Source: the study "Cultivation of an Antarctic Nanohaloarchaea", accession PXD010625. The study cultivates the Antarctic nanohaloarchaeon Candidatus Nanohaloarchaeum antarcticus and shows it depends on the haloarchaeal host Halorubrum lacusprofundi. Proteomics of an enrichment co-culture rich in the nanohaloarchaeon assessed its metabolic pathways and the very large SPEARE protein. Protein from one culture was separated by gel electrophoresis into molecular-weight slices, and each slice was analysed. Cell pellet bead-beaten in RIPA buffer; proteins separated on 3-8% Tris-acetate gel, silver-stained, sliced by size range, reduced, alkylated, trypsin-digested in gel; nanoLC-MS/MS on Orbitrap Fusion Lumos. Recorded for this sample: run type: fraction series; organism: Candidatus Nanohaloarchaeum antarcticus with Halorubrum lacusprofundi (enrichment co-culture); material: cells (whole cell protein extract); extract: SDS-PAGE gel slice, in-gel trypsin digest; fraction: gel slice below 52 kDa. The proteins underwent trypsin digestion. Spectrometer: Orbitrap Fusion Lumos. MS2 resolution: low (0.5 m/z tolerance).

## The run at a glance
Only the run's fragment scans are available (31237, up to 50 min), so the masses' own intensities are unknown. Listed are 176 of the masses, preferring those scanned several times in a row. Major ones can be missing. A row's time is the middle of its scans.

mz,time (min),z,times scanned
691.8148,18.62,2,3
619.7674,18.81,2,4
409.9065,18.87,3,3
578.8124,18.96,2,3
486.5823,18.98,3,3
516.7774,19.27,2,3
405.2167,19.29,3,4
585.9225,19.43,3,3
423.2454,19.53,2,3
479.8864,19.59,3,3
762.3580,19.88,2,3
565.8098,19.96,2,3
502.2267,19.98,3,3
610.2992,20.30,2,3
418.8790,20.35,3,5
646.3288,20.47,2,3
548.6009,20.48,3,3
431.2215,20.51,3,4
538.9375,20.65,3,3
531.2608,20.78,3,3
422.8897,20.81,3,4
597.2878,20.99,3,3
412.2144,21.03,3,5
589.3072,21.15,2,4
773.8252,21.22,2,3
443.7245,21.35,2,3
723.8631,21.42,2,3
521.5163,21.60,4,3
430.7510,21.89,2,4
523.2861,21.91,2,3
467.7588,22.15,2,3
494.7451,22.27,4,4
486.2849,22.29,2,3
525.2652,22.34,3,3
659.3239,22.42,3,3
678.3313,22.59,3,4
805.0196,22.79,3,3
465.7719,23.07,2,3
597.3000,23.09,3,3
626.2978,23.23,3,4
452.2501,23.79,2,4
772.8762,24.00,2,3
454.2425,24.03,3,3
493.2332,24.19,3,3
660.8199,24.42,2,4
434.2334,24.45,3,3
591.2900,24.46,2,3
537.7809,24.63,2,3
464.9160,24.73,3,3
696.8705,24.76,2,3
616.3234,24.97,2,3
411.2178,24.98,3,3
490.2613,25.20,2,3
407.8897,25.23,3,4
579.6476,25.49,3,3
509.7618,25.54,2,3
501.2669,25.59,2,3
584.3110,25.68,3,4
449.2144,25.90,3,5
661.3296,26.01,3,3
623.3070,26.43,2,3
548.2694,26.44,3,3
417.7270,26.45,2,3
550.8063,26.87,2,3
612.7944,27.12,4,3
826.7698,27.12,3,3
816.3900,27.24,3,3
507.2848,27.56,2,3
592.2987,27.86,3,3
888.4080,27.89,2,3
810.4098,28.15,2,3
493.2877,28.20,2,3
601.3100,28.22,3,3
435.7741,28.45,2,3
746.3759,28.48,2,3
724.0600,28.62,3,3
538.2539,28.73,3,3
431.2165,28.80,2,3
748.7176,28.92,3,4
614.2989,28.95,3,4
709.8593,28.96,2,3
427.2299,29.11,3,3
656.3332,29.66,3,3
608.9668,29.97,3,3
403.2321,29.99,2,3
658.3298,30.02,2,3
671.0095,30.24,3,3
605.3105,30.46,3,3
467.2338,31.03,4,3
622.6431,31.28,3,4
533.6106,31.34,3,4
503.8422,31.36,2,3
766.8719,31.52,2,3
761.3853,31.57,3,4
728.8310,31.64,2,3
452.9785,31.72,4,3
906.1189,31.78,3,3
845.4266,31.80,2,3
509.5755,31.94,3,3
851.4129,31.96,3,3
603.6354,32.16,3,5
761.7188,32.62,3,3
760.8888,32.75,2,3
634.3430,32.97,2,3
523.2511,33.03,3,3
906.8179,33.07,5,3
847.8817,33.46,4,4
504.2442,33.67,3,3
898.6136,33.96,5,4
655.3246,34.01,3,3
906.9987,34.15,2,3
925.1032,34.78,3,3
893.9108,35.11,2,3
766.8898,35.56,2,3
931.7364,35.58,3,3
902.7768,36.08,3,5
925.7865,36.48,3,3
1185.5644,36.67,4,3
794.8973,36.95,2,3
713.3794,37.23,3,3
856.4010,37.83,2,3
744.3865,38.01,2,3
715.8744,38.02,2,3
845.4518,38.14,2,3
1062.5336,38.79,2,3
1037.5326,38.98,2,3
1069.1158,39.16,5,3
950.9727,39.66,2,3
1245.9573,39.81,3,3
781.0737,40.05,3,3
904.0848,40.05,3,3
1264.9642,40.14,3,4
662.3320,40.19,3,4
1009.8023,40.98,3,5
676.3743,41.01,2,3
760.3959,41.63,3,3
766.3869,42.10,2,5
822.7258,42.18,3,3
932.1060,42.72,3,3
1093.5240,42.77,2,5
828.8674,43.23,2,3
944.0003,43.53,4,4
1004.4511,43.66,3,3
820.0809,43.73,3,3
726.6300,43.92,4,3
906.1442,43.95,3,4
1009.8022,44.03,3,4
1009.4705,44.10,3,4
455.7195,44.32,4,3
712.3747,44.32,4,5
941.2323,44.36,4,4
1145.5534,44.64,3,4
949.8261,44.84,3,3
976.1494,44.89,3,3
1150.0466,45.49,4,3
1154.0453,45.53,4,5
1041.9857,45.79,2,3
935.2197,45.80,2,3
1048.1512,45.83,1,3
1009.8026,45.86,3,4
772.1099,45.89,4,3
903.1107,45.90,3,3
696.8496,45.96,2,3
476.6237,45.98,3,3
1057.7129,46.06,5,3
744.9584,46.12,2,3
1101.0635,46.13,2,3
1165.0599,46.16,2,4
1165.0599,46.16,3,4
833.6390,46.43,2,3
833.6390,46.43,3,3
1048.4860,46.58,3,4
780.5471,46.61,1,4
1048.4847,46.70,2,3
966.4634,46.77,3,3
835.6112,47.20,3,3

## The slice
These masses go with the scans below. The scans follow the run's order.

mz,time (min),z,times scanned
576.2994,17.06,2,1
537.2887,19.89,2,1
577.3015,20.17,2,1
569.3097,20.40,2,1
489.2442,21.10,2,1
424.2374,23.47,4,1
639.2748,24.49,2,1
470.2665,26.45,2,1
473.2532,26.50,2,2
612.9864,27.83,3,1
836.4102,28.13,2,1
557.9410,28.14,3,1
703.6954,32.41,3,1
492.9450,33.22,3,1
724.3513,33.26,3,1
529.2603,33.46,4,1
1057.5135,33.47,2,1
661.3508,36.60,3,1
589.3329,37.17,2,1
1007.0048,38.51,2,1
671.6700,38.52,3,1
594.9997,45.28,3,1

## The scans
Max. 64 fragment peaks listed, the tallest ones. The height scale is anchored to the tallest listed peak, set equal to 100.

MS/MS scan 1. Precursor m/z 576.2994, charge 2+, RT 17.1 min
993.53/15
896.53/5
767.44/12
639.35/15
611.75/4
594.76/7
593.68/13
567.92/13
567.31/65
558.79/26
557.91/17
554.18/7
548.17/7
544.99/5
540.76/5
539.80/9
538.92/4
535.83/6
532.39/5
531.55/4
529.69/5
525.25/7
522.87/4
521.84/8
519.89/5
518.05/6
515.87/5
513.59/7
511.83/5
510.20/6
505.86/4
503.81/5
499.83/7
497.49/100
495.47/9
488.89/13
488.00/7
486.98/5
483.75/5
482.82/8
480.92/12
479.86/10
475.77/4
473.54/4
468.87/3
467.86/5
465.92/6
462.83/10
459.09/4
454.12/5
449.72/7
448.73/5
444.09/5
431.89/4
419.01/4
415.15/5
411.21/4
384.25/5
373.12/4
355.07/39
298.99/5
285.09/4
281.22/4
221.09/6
Candidate: GTPEKNAAAHR (high)
Interpreted peaks:
y5	525.25
y6	639.35
y7	767.44
y7^2	384.25
y8	896.53
y8^2	448.73
y9	993.53
y9^2	497.49
precursor-H2O^2	567.31

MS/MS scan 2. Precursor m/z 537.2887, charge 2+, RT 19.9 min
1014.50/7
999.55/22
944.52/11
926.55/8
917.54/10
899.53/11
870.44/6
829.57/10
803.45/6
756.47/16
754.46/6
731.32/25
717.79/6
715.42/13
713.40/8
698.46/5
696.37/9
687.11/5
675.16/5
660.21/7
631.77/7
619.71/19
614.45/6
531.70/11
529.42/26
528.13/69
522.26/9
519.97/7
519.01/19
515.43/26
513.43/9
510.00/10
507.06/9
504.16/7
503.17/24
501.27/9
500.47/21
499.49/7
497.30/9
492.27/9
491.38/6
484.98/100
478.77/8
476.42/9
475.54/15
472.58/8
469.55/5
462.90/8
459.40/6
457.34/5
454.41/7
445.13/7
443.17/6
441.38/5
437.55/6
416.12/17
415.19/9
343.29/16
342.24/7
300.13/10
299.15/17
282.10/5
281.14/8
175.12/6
Candidate: RADAVTTPSR (fairly high)
Interpreted peaks:
y1	175.12
y5^2	281.14
y7	731.32
y9	917.54
y9^2	459.40
b3	343.29
b5	513.43
b6	614.45
b7	715.42
b9	899.53
y3-NH3	342.24
y7-H2O	713.40
b7-NH3	698.46
precursor-H2O^2	528.13

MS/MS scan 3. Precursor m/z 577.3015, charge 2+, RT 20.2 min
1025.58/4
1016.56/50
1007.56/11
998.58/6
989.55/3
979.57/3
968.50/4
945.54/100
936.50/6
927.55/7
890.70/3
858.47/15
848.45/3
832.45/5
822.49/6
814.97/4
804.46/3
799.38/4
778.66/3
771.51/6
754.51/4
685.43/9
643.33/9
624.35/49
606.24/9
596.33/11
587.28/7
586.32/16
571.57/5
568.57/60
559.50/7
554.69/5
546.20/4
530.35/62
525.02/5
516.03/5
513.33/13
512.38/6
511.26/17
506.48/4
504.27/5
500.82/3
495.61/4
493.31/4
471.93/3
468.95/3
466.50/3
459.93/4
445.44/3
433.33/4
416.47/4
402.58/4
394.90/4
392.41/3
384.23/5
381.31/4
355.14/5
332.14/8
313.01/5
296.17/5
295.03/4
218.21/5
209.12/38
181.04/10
Candidate: HASSQIPTNAK (high)
Interpreted peaks:
y2	218.21
y3	332.14
y4	433.33
y5	530.35
y6	643.33
y7	771.51
y8	858.47
y9	945.54
y10	1016.56
b2	209.12
b3	296.17
b5	511.26
b6	624.35
b8	822.49
b9	936.50
b10	1007.56
y5-NH3	513.33
y7-NH3	754.51
y9-H2O	927.55
y10-H2O	998.58
b5-H2O	493.31
b6-H2O	606.24
b8-H2O	804.46
b10-H2O	989.55
a2	181.04
a4	355.14
a6	596.33
a10	979.57
precursor-H2O^2	568.57

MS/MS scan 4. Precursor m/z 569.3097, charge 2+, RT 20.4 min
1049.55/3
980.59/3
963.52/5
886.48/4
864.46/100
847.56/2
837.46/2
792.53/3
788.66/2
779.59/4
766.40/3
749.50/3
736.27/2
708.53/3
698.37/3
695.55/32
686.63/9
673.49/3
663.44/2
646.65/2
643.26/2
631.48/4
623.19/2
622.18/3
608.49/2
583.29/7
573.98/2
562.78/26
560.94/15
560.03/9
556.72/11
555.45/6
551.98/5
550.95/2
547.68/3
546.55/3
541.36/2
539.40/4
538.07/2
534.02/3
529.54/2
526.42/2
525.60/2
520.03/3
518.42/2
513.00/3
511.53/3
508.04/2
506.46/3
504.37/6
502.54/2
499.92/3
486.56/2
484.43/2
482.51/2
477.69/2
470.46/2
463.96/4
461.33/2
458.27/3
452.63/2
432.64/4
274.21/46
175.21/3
Candidate: LAVRDGHDVR (high)
Interpreted peaks:
y1	175.21
y2	274.21
y4	526.42
y5	583.29
y6	698.37
b5	555.45
b7	749.50
b8	864.46
b9	963.52
precursor-H2O^2	560.03

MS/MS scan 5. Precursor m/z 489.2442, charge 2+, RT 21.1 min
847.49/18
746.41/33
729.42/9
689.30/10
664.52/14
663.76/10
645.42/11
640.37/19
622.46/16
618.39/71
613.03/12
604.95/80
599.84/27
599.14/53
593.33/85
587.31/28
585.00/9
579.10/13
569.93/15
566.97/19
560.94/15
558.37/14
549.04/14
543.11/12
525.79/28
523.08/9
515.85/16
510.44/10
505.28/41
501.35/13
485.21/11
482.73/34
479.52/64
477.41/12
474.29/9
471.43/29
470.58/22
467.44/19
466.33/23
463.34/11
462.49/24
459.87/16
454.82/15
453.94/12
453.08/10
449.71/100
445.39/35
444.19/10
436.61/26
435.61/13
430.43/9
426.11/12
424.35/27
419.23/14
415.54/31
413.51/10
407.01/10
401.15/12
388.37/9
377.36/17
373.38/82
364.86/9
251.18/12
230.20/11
Candidate: no reliable match

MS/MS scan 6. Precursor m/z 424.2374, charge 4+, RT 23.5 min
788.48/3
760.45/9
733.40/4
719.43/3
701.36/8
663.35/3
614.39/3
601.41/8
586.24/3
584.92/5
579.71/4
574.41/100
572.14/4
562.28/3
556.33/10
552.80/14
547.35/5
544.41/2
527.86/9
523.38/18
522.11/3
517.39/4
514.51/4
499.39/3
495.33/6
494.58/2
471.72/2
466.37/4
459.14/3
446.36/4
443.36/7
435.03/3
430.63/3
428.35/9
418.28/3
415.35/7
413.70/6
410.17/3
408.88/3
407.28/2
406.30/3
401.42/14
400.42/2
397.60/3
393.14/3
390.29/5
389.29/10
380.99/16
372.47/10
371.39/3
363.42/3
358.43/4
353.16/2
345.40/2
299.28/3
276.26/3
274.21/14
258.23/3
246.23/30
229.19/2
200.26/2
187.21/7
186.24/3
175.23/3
Candidate: not identified

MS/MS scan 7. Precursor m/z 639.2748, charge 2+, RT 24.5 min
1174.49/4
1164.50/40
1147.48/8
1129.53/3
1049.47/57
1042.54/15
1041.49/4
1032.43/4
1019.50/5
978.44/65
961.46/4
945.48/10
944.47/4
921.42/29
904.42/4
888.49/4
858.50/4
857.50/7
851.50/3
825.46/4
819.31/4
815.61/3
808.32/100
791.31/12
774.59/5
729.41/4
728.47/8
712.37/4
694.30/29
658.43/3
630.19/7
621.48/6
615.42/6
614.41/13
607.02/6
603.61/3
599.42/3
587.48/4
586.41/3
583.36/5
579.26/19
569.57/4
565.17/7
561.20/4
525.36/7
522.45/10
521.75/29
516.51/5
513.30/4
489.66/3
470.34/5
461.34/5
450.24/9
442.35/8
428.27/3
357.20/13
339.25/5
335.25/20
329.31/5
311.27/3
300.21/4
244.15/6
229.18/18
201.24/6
Candidate: LDAGLNDEDC(+57.02)R (high)
Interpreted peaks:
y2	335.25
y3	450.24
y4	579.26
y5	694.30
y6	808.32
y7	921.42
y7^2	461.34
y8	978.44
y9	1049.47
y9^2	525.36
y10	1164.50
b2	229.18
b3	300.21
b4	357.20
b5	470.34
y4-H2O	561.20
y6-NH3	791.31
y7-NH3	904.42
y8-NH3	961.46
y9-NH3	1032.43
y10-NH3	1147.48
b4-H2O	339.25
a2	201.24
a4	329.31
a5	442.35

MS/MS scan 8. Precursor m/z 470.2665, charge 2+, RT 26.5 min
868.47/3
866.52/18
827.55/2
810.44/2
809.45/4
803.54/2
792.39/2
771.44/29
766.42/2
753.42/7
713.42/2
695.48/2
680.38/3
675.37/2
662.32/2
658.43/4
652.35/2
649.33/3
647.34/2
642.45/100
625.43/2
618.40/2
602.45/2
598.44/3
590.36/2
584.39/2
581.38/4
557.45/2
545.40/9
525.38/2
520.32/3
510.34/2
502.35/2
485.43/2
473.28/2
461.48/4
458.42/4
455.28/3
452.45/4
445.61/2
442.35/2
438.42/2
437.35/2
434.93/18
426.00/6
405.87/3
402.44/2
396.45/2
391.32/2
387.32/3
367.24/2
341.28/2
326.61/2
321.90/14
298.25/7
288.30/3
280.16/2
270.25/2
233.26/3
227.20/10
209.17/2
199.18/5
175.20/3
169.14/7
Candidate: APEPSAVLR (high)
Interpreted peaks:
y1	175.20
y2	288.30
y3	387.32
y4	458.42
y5	545.40
y6	642.45
y6^2	321.90
y7	771.44
y8	868.47
y8^2	434.93
b2	169.14
b3	298.25
b7	652.35
y6-NH3	625.43
y7-H2O	753.42
a4	367.24

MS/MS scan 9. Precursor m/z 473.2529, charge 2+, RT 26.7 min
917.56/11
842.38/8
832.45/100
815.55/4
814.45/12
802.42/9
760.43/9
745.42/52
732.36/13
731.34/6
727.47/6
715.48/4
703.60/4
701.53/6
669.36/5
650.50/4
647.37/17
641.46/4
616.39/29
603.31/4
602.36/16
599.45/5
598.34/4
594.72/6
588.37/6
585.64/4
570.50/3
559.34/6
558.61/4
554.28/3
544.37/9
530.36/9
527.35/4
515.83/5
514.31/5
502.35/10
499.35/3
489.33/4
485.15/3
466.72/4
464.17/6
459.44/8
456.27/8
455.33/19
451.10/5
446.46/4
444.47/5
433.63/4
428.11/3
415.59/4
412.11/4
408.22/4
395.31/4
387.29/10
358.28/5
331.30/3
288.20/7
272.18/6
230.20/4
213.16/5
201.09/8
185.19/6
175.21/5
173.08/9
Candidate: LSENDVLR (high)
Interpreted peaks:
y1	175.21
y2	288.20
y3	387.29
y4	502.35
y5	616.39
y6	745.42
y7	832.45
b2	201.09
b5	559.34
y5-H2O	598.34
y6-H2O	727.47
y7-H2O	814.45
a2	173.08
y7-H2O M+1	815.55

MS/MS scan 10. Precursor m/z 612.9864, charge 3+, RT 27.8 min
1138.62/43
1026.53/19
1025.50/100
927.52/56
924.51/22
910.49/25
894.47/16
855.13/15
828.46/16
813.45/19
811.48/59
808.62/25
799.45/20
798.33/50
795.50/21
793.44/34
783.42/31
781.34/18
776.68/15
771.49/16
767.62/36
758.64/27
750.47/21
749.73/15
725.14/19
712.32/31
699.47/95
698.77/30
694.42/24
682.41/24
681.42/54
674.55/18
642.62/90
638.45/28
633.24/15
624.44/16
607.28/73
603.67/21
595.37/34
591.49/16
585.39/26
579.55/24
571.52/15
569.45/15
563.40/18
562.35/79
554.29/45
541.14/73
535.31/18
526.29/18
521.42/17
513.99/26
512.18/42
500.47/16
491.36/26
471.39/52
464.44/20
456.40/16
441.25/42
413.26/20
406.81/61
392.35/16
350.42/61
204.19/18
Candidate: TDSHIGTVVDLHATSVGK (high)
Interpreted peaks:
y2	204.19
y5	491.36
y6	562.35
y7	699.47
y7^2	350.42
y9	927.52
y9^2	464.44
y10^2	513.99
y13^2	642.62
y14^2	698.77
y15^2	767.62
y15^3	512.18
y16^3	541.14
y17^3	579.55
b4	441.25
b5	554.29
b7	712.32
b9	910.49
b10	1025.50
b11	1138.62
b12^2	638.45
y8-NH3	795.50
b7-H2O	694.42
b8-H2O	793.44
b16-H2O^2	808.62
a5	526.29
precursor-H2O^3	607.28

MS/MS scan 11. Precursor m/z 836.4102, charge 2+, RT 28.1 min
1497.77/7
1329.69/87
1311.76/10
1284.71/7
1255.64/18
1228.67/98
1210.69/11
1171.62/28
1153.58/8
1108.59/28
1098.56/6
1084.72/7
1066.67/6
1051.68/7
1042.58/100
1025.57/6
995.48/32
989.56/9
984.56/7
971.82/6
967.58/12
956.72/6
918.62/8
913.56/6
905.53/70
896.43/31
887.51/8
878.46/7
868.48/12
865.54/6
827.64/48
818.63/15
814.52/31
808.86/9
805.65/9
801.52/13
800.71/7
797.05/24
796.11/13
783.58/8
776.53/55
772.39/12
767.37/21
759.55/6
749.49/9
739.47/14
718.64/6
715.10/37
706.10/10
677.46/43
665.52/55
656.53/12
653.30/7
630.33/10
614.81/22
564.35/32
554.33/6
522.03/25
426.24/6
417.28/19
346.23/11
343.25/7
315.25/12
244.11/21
Candidate: AGDVTGEHEVLFAGNR (high)
Interpreted peaks:
y3	346.23
y4	417.28
y5	564.35
y6	677.46
y7	776.53
y8	905.53
y9	1042.58
y9^2	522.03
y10	1171.62
y11	1228.67
y11^2	614.81
y12	1329.69
y12^2	665.52
y13^2	715.10
y14^2	772.39
b3	244.11
b4	343.25
b7	630.33
b8	767.37
b9	896.43
b10	995.48
b11	1108.59
b12	1255.64
b15	1497.77
y7-NH3	759.55
y8-H2O	887.51
y9-NH3	1025.57
y10-H2O	1153.58
y11-H2O	1210.69
y12-H2O	1311.76
y12-H2O^2	656.53
y13-H2O^2	706.10
b5-H2O	426.24
b9-H2O	878.46
a4	315.25
b15^2 or b8-H2O	749.49
precursor-H2O^2	827.64

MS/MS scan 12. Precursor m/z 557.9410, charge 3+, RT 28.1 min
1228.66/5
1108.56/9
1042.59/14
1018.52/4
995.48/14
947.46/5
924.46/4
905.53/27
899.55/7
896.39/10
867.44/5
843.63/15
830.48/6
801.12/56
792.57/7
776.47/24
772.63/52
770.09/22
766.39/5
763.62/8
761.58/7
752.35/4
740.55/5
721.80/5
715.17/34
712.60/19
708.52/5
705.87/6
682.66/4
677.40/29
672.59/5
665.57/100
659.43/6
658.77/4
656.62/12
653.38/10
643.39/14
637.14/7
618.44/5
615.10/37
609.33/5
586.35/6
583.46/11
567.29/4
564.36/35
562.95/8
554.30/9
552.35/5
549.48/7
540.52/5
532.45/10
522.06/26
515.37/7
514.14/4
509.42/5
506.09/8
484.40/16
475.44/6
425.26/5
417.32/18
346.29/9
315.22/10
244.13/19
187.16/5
The same neutral mass as scan 11, at another charge and at about the same time. Shared peaks include scan 11's y8, y9, y9^2, y11, y11^2, y12^2, y13^2 and y14^2.
Candidate: AGDVTGEHEVLFAGNR (high)
Interpreted peaks:
y3	346.29
y4	417.32
y5	564.36
y6	677.40
y7	776.47
y8	905.53
y9	1042.59
y9^2	522.06
y10^2	586.35
y11	1228.66
y11^2	615.10
y12^2	665.57
y13^2	715.17
y14^2	772.63
y15^2	801.12
b3	244.13
b9	896.39
b10	995.48
b11	1108.56
y6-H2O	659.43
y13-H2O^2	705.87
a4	315.22

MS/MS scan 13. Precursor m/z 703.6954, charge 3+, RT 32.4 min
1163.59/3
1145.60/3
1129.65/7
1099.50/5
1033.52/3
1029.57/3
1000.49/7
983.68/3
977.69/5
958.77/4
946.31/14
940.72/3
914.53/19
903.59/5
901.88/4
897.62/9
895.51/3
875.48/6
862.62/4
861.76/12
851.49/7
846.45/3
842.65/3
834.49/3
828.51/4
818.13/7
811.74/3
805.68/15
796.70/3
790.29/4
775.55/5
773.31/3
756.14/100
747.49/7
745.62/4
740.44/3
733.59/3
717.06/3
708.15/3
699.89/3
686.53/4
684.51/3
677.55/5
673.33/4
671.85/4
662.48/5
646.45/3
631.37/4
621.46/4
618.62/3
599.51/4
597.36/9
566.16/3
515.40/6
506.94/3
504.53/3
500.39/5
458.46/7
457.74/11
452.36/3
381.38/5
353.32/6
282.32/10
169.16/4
Candidate: AFPALVPATPN(+0.98)DPATEANRR (fairly high)
Interpreted peaks:
y8	914.53
y8^2	457.74
y9	1029.57
y11^2	621.46
y12^2	671.85
y14^2	756.14
y15^2	805.68
y16^2	861.76
y17^2	897.62
y18^2	946.31
b5	500.39
b6	599.51

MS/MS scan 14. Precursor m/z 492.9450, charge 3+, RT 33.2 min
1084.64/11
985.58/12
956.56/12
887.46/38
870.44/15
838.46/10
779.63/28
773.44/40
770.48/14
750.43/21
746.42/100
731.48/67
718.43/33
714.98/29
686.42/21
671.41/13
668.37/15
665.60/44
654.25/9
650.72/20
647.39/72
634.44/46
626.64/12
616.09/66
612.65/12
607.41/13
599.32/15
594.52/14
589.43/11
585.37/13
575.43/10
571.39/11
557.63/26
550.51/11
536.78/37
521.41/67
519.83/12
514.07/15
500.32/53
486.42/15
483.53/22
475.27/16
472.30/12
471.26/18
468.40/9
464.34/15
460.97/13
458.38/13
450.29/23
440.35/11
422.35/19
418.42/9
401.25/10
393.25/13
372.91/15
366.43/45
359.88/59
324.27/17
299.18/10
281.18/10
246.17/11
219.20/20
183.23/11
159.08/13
Candidate: FVERDVPLAGFVK (high)
Interpreted peaks:
y2	246.17
y3	393.25
y4	450.29
y5	521.41
y6	634.44
y7	731.48
y7^2	366.43
y11^2	616.09
y12^2	665.60
b5	647.39
b5^2	324.27
b6	746.42
b7^2	422.35
b8	956.56
b10	1084.64
a2	219.20

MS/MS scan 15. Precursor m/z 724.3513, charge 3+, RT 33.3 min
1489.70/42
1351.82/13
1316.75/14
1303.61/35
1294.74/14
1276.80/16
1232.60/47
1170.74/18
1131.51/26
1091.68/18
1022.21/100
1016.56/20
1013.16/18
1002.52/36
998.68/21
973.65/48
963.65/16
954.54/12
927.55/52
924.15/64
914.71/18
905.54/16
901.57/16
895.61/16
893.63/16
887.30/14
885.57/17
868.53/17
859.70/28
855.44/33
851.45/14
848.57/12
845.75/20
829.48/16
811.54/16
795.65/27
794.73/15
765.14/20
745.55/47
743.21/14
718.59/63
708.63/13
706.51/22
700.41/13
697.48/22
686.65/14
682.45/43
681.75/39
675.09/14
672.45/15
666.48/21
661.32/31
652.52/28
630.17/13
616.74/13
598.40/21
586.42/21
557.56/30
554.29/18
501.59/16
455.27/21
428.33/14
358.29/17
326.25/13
Candidate: KPVEEVWATEFHEELD(+57.02)R (very low); else KPVEEVWATEFH(+57.02)EELDR (very low); else KPVEEVWATEFHE(+57.02)ELDR (very low); else KPVEEVWATEFHEE(+57.02)LDR (very low)
The site of the modification is ambiguous.
Interpreted peaks under the best match:
y6	855.44
y6^2	428.33
y7	1002.52
y8	1131.51
y9	1232.60
y10	1303.61
y10^2	652.52
y11	1489.70
y11^2	745.55
y13^2	859.70
y14^2	924.15
y15^2	973.65
y16^2	1022.21
y16^3	681.75
b6	682.45
b7	868.53
b11	1316.75
y5-H2O	700.41
y16-H2O^2	1013.16
b7-NH3	851.45
y9^2 or y14^3	616.74

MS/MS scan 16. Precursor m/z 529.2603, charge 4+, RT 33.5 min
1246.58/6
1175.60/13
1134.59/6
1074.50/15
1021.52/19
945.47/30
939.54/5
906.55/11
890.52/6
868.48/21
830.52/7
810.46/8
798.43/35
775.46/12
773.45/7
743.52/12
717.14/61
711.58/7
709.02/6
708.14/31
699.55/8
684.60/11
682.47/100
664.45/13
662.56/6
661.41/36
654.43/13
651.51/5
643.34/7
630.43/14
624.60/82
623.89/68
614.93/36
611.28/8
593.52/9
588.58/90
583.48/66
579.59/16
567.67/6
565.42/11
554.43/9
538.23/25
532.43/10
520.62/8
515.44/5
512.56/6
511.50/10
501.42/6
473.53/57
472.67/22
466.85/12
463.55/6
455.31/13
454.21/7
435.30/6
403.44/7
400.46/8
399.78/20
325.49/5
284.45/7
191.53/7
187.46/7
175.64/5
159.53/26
Candidate: KPVEEVWATEFHEELDR (high)
Interpreted peaks:
y4	532.43
y5	661.41
y6	798.43
y6^2	399.78
y7	945.47
y7^2	473.53
y8	1074.50
y8^2	538.23
y9	1175.60
y9^2	588.58
y10	1246.58
y10^2	623.89
y11^2	717.14
y12^3	511.50
y13^3	554.43
y15^3	630.43
b4	454.21
b5	583.48
b6	682.47
b7	868.48
b8	939.54
y5-H2O	643.34
y10-H2O^2	614.93
b6-H2O	664.45
a6	654.43
b5-H2O or b14-H2O^3	565.42
y5 M+1	662.56

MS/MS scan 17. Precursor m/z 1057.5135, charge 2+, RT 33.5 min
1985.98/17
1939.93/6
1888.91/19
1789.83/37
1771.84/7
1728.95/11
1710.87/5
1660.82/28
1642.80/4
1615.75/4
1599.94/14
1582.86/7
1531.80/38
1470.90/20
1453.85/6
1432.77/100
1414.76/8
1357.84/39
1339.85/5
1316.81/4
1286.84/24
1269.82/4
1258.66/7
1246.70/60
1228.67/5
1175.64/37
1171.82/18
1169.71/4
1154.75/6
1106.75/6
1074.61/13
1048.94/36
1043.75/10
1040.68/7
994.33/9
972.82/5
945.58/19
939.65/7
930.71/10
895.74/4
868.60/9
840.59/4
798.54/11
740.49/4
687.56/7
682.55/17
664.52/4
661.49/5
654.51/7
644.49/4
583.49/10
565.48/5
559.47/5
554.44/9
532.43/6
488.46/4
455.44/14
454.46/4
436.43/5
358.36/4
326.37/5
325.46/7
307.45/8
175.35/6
Same neutral mass as scan 16, at another charge and at about the same time. The peaks in common include scan 16's b8, y4, y5, y6, y7, y8, y9 and y10.
Candidate: KPVEEVWATEFHEELDR (high)
Interpreted peaks:
y1	175.35
y4	532.43
y5	661.49
y6	798.54
y7	945.58
y8	1074.61
y9	1175.64
y10	1246.70
y11	1432.77
y12	1531.80
y13	1660.82
y14	1789.83
y14^2	895.74
y15	1888.91
y16	1985.98
b3	325.46
b4	454.46
b5	583.49
b6	682.55
b7	868.60
b8	939.65
b9	1040.68
b10	1169.71
b11	1316.81
b12	1453.85
b13	1582.86
b16	1939.93
y5-NH3	644.49
y10-H2O	1228.67
y11-H2O	1414.76
y13-H2O	1642.80
y14-H2O	1771.84
b3-H2O	307.45
b4-H2O	436.43
b5-H2O	565.48
b6-H2O	664.52
a6	654.51
a7	840.59
precursor-H2O^2	1048.94

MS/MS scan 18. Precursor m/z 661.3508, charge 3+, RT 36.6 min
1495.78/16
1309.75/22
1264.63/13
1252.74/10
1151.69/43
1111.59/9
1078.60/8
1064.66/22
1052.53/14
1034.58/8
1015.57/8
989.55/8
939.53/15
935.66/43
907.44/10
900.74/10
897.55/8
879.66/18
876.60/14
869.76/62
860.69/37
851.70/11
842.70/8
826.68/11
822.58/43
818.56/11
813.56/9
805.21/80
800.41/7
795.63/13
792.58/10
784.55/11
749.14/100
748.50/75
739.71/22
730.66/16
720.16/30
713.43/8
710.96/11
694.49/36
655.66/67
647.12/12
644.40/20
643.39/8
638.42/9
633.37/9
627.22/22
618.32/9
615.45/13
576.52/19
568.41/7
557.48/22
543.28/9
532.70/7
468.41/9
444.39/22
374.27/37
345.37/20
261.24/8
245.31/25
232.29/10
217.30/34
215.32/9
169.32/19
Candidate: LMEIGEGTSEIQHLVIGR (high)
Interpreted peaks:
y2	232.29
y3	345.37
y4	444.39
y5	557.48
y6	694.49
y7	822.58
y8	935.66
y8^2	468.41
y9	1064.66
y9^2	532.70
y10	1151.69
y10^2	576.52
y11	1252.74
y11^2	627.22
y12	1309.75
y13^2	720.16
y14	1495.78
y14^2	748.50
y15^2	805.21
y16^2	869.76
b2	245.31
b3	374.27
b13^2	713.43
y13-H2O^2	710.96
y14-H2O^2	739.71
y16-H2O^2	860.69
b8-H2O	813.56
a2	217.30

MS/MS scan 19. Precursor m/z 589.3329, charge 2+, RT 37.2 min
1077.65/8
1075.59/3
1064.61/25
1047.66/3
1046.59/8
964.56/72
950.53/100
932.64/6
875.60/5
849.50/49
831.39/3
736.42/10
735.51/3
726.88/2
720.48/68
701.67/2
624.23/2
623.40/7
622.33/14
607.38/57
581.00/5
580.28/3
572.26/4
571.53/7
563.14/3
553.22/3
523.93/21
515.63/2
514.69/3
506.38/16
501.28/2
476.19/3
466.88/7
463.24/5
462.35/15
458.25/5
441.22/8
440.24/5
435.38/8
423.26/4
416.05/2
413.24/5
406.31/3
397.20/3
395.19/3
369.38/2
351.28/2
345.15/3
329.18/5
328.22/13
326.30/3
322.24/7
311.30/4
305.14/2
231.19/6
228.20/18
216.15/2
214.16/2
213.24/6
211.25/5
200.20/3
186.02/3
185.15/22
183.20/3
Candidate: LNTELTALFR (high)
Interpreted peaks:
y2	322.24
y3	435.38
y4	506.38
y5	607.38
y6	720.48
y7	849.50
y8	950.53
y9	1064.61
b2	228.20
b3	329.18
b4	458.25
y2-NH3	305.14
y8-H2O	932.64
y9-H2O	1046.59
y9-H2O^2	523.93
b2-NH3	211.25
b3-H2O	311.30
b4-H2O	440.24
b4-NH3	441.22
a2	200.20

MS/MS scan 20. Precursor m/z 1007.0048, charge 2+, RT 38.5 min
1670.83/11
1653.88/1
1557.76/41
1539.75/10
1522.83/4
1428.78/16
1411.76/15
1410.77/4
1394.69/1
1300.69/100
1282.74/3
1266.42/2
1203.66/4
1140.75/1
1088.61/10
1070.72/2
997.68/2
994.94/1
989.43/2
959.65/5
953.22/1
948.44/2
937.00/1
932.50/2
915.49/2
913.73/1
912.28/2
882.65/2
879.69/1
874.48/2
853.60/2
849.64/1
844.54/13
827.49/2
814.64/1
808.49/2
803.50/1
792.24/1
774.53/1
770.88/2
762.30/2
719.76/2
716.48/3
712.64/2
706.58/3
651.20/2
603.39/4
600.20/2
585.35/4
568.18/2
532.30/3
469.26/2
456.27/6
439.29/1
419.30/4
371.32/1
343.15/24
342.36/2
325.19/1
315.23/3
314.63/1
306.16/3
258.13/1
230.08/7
Candidate: NDLIEQPDEDQLALLMR (high)
Interpreted peaks:
y2	306.16
y3	419.30
y4	532.30
y5	603.39
y6	716.48
y7	844.54
y8	959.65
y9	1088.61
y10	1203.66
y11	1300.69
y11^2	651.20
y12	1428.78
y13	1557.76
y14	1670.83
b2	230.08
b3	343.15
b4	456.27
y11-H2O	1282.74
y12-NH3	1411.76
y13-H2O	1539.75
a3	315.23

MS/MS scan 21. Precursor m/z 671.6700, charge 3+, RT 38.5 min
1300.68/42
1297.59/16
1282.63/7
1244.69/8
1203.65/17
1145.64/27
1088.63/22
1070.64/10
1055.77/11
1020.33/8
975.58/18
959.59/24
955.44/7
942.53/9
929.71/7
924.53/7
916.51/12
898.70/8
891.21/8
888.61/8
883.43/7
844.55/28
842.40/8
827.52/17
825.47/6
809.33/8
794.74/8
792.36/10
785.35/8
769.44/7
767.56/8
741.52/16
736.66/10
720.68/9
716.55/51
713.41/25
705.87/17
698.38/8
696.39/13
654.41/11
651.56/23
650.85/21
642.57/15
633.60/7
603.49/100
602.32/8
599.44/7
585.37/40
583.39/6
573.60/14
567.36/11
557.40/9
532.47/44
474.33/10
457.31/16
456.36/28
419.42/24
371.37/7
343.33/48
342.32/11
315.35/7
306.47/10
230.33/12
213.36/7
Same neutral mass as scan 20, at another charge and at about the same time. The peaks in common include that scan's y5, y6, y7, y8, y9, y10, y11 and y11^2.
Candidate: NDLIEQPDEDQLALLMR (high)
Interpreted peaks:
y3	419.42
y4	532.47
y5	603.49
y6	716.55
y7	844.55
y8	959.59
y9	1088.63
y10	1203.65
y10^2	602.32
y11	1300.68
y11^2	650.85
b3	343.33
b4	456.36
b6	713.41
b11	1297.59
b13^2	741.52
y8-NH3	942.53
y9-H2O	1070.64
y11-H2O	1282.63
y15-H2O^2	883.43
b5-H2O	567.36
b6-NH3	696.39
b7-H2O	792.36
a3	315.35
a5	557.40
b5 or b10^2	585.37
b12^2 or y12-H2O^2	705.87

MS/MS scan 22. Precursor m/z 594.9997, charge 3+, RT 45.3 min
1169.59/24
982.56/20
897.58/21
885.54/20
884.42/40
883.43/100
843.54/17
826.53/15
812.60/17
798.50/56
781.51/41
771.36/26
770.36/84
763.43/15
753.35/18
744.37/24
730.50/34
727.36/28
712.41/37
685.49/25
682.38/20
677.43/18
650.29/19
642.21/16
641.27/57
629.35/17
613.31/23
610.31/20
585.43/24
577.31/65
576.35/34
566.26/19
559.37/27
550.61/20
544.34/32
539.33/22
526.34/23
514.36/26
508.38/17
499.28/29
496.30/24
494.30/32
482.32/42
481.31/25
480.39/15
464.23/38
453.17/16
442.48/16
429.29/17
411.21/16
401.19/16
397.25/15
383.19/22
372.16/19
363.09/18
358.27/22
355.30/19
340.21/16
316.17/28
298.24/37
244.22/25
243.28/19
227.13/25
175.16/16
Candidate: not identified

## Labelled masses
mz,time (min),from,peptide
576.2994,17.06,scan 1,GTPEKNAAAHR
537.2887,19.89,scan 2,RADAVTTPSR
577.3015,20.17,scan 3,HASSQIPTNAK
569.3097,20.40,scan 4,LAVRDGHDVR
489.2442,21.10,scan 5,unknown
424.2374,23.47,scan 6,unknown
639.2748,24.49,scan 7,LDAGLNDEDC(+57.02)R
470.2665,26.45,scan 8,APEPSAVLR
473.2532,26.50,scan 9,LSENDVLR
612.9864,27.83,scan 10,TDSHIGTVVDLHATSVGK
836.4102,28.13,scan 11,AGDVTGEHEVLFAGNR
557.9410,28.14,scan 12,AGDVTGEHEVLFAGNR
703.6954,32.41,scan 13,AFPALVPATPN(+0.98)DPATEANRR
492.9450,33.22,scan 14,FVERDVPLAGFVK
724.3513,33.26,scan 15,KPVEEVWATEFHEELD(+57.02)R (only a guess)
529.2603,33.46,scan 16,KPVEEVWATEFHEELDR
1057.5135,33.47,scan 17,KPVEEVWATEFHEELDR
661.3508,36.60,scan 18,LMEIGEGTSEIQHLVIGR
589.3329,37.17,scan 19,LNTELTALFR
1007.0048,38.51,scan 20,NDLIEQPDEDQLALLMR
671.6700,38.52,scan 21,NDLIEQPDEDQLALLMR
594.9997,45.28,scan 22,unknown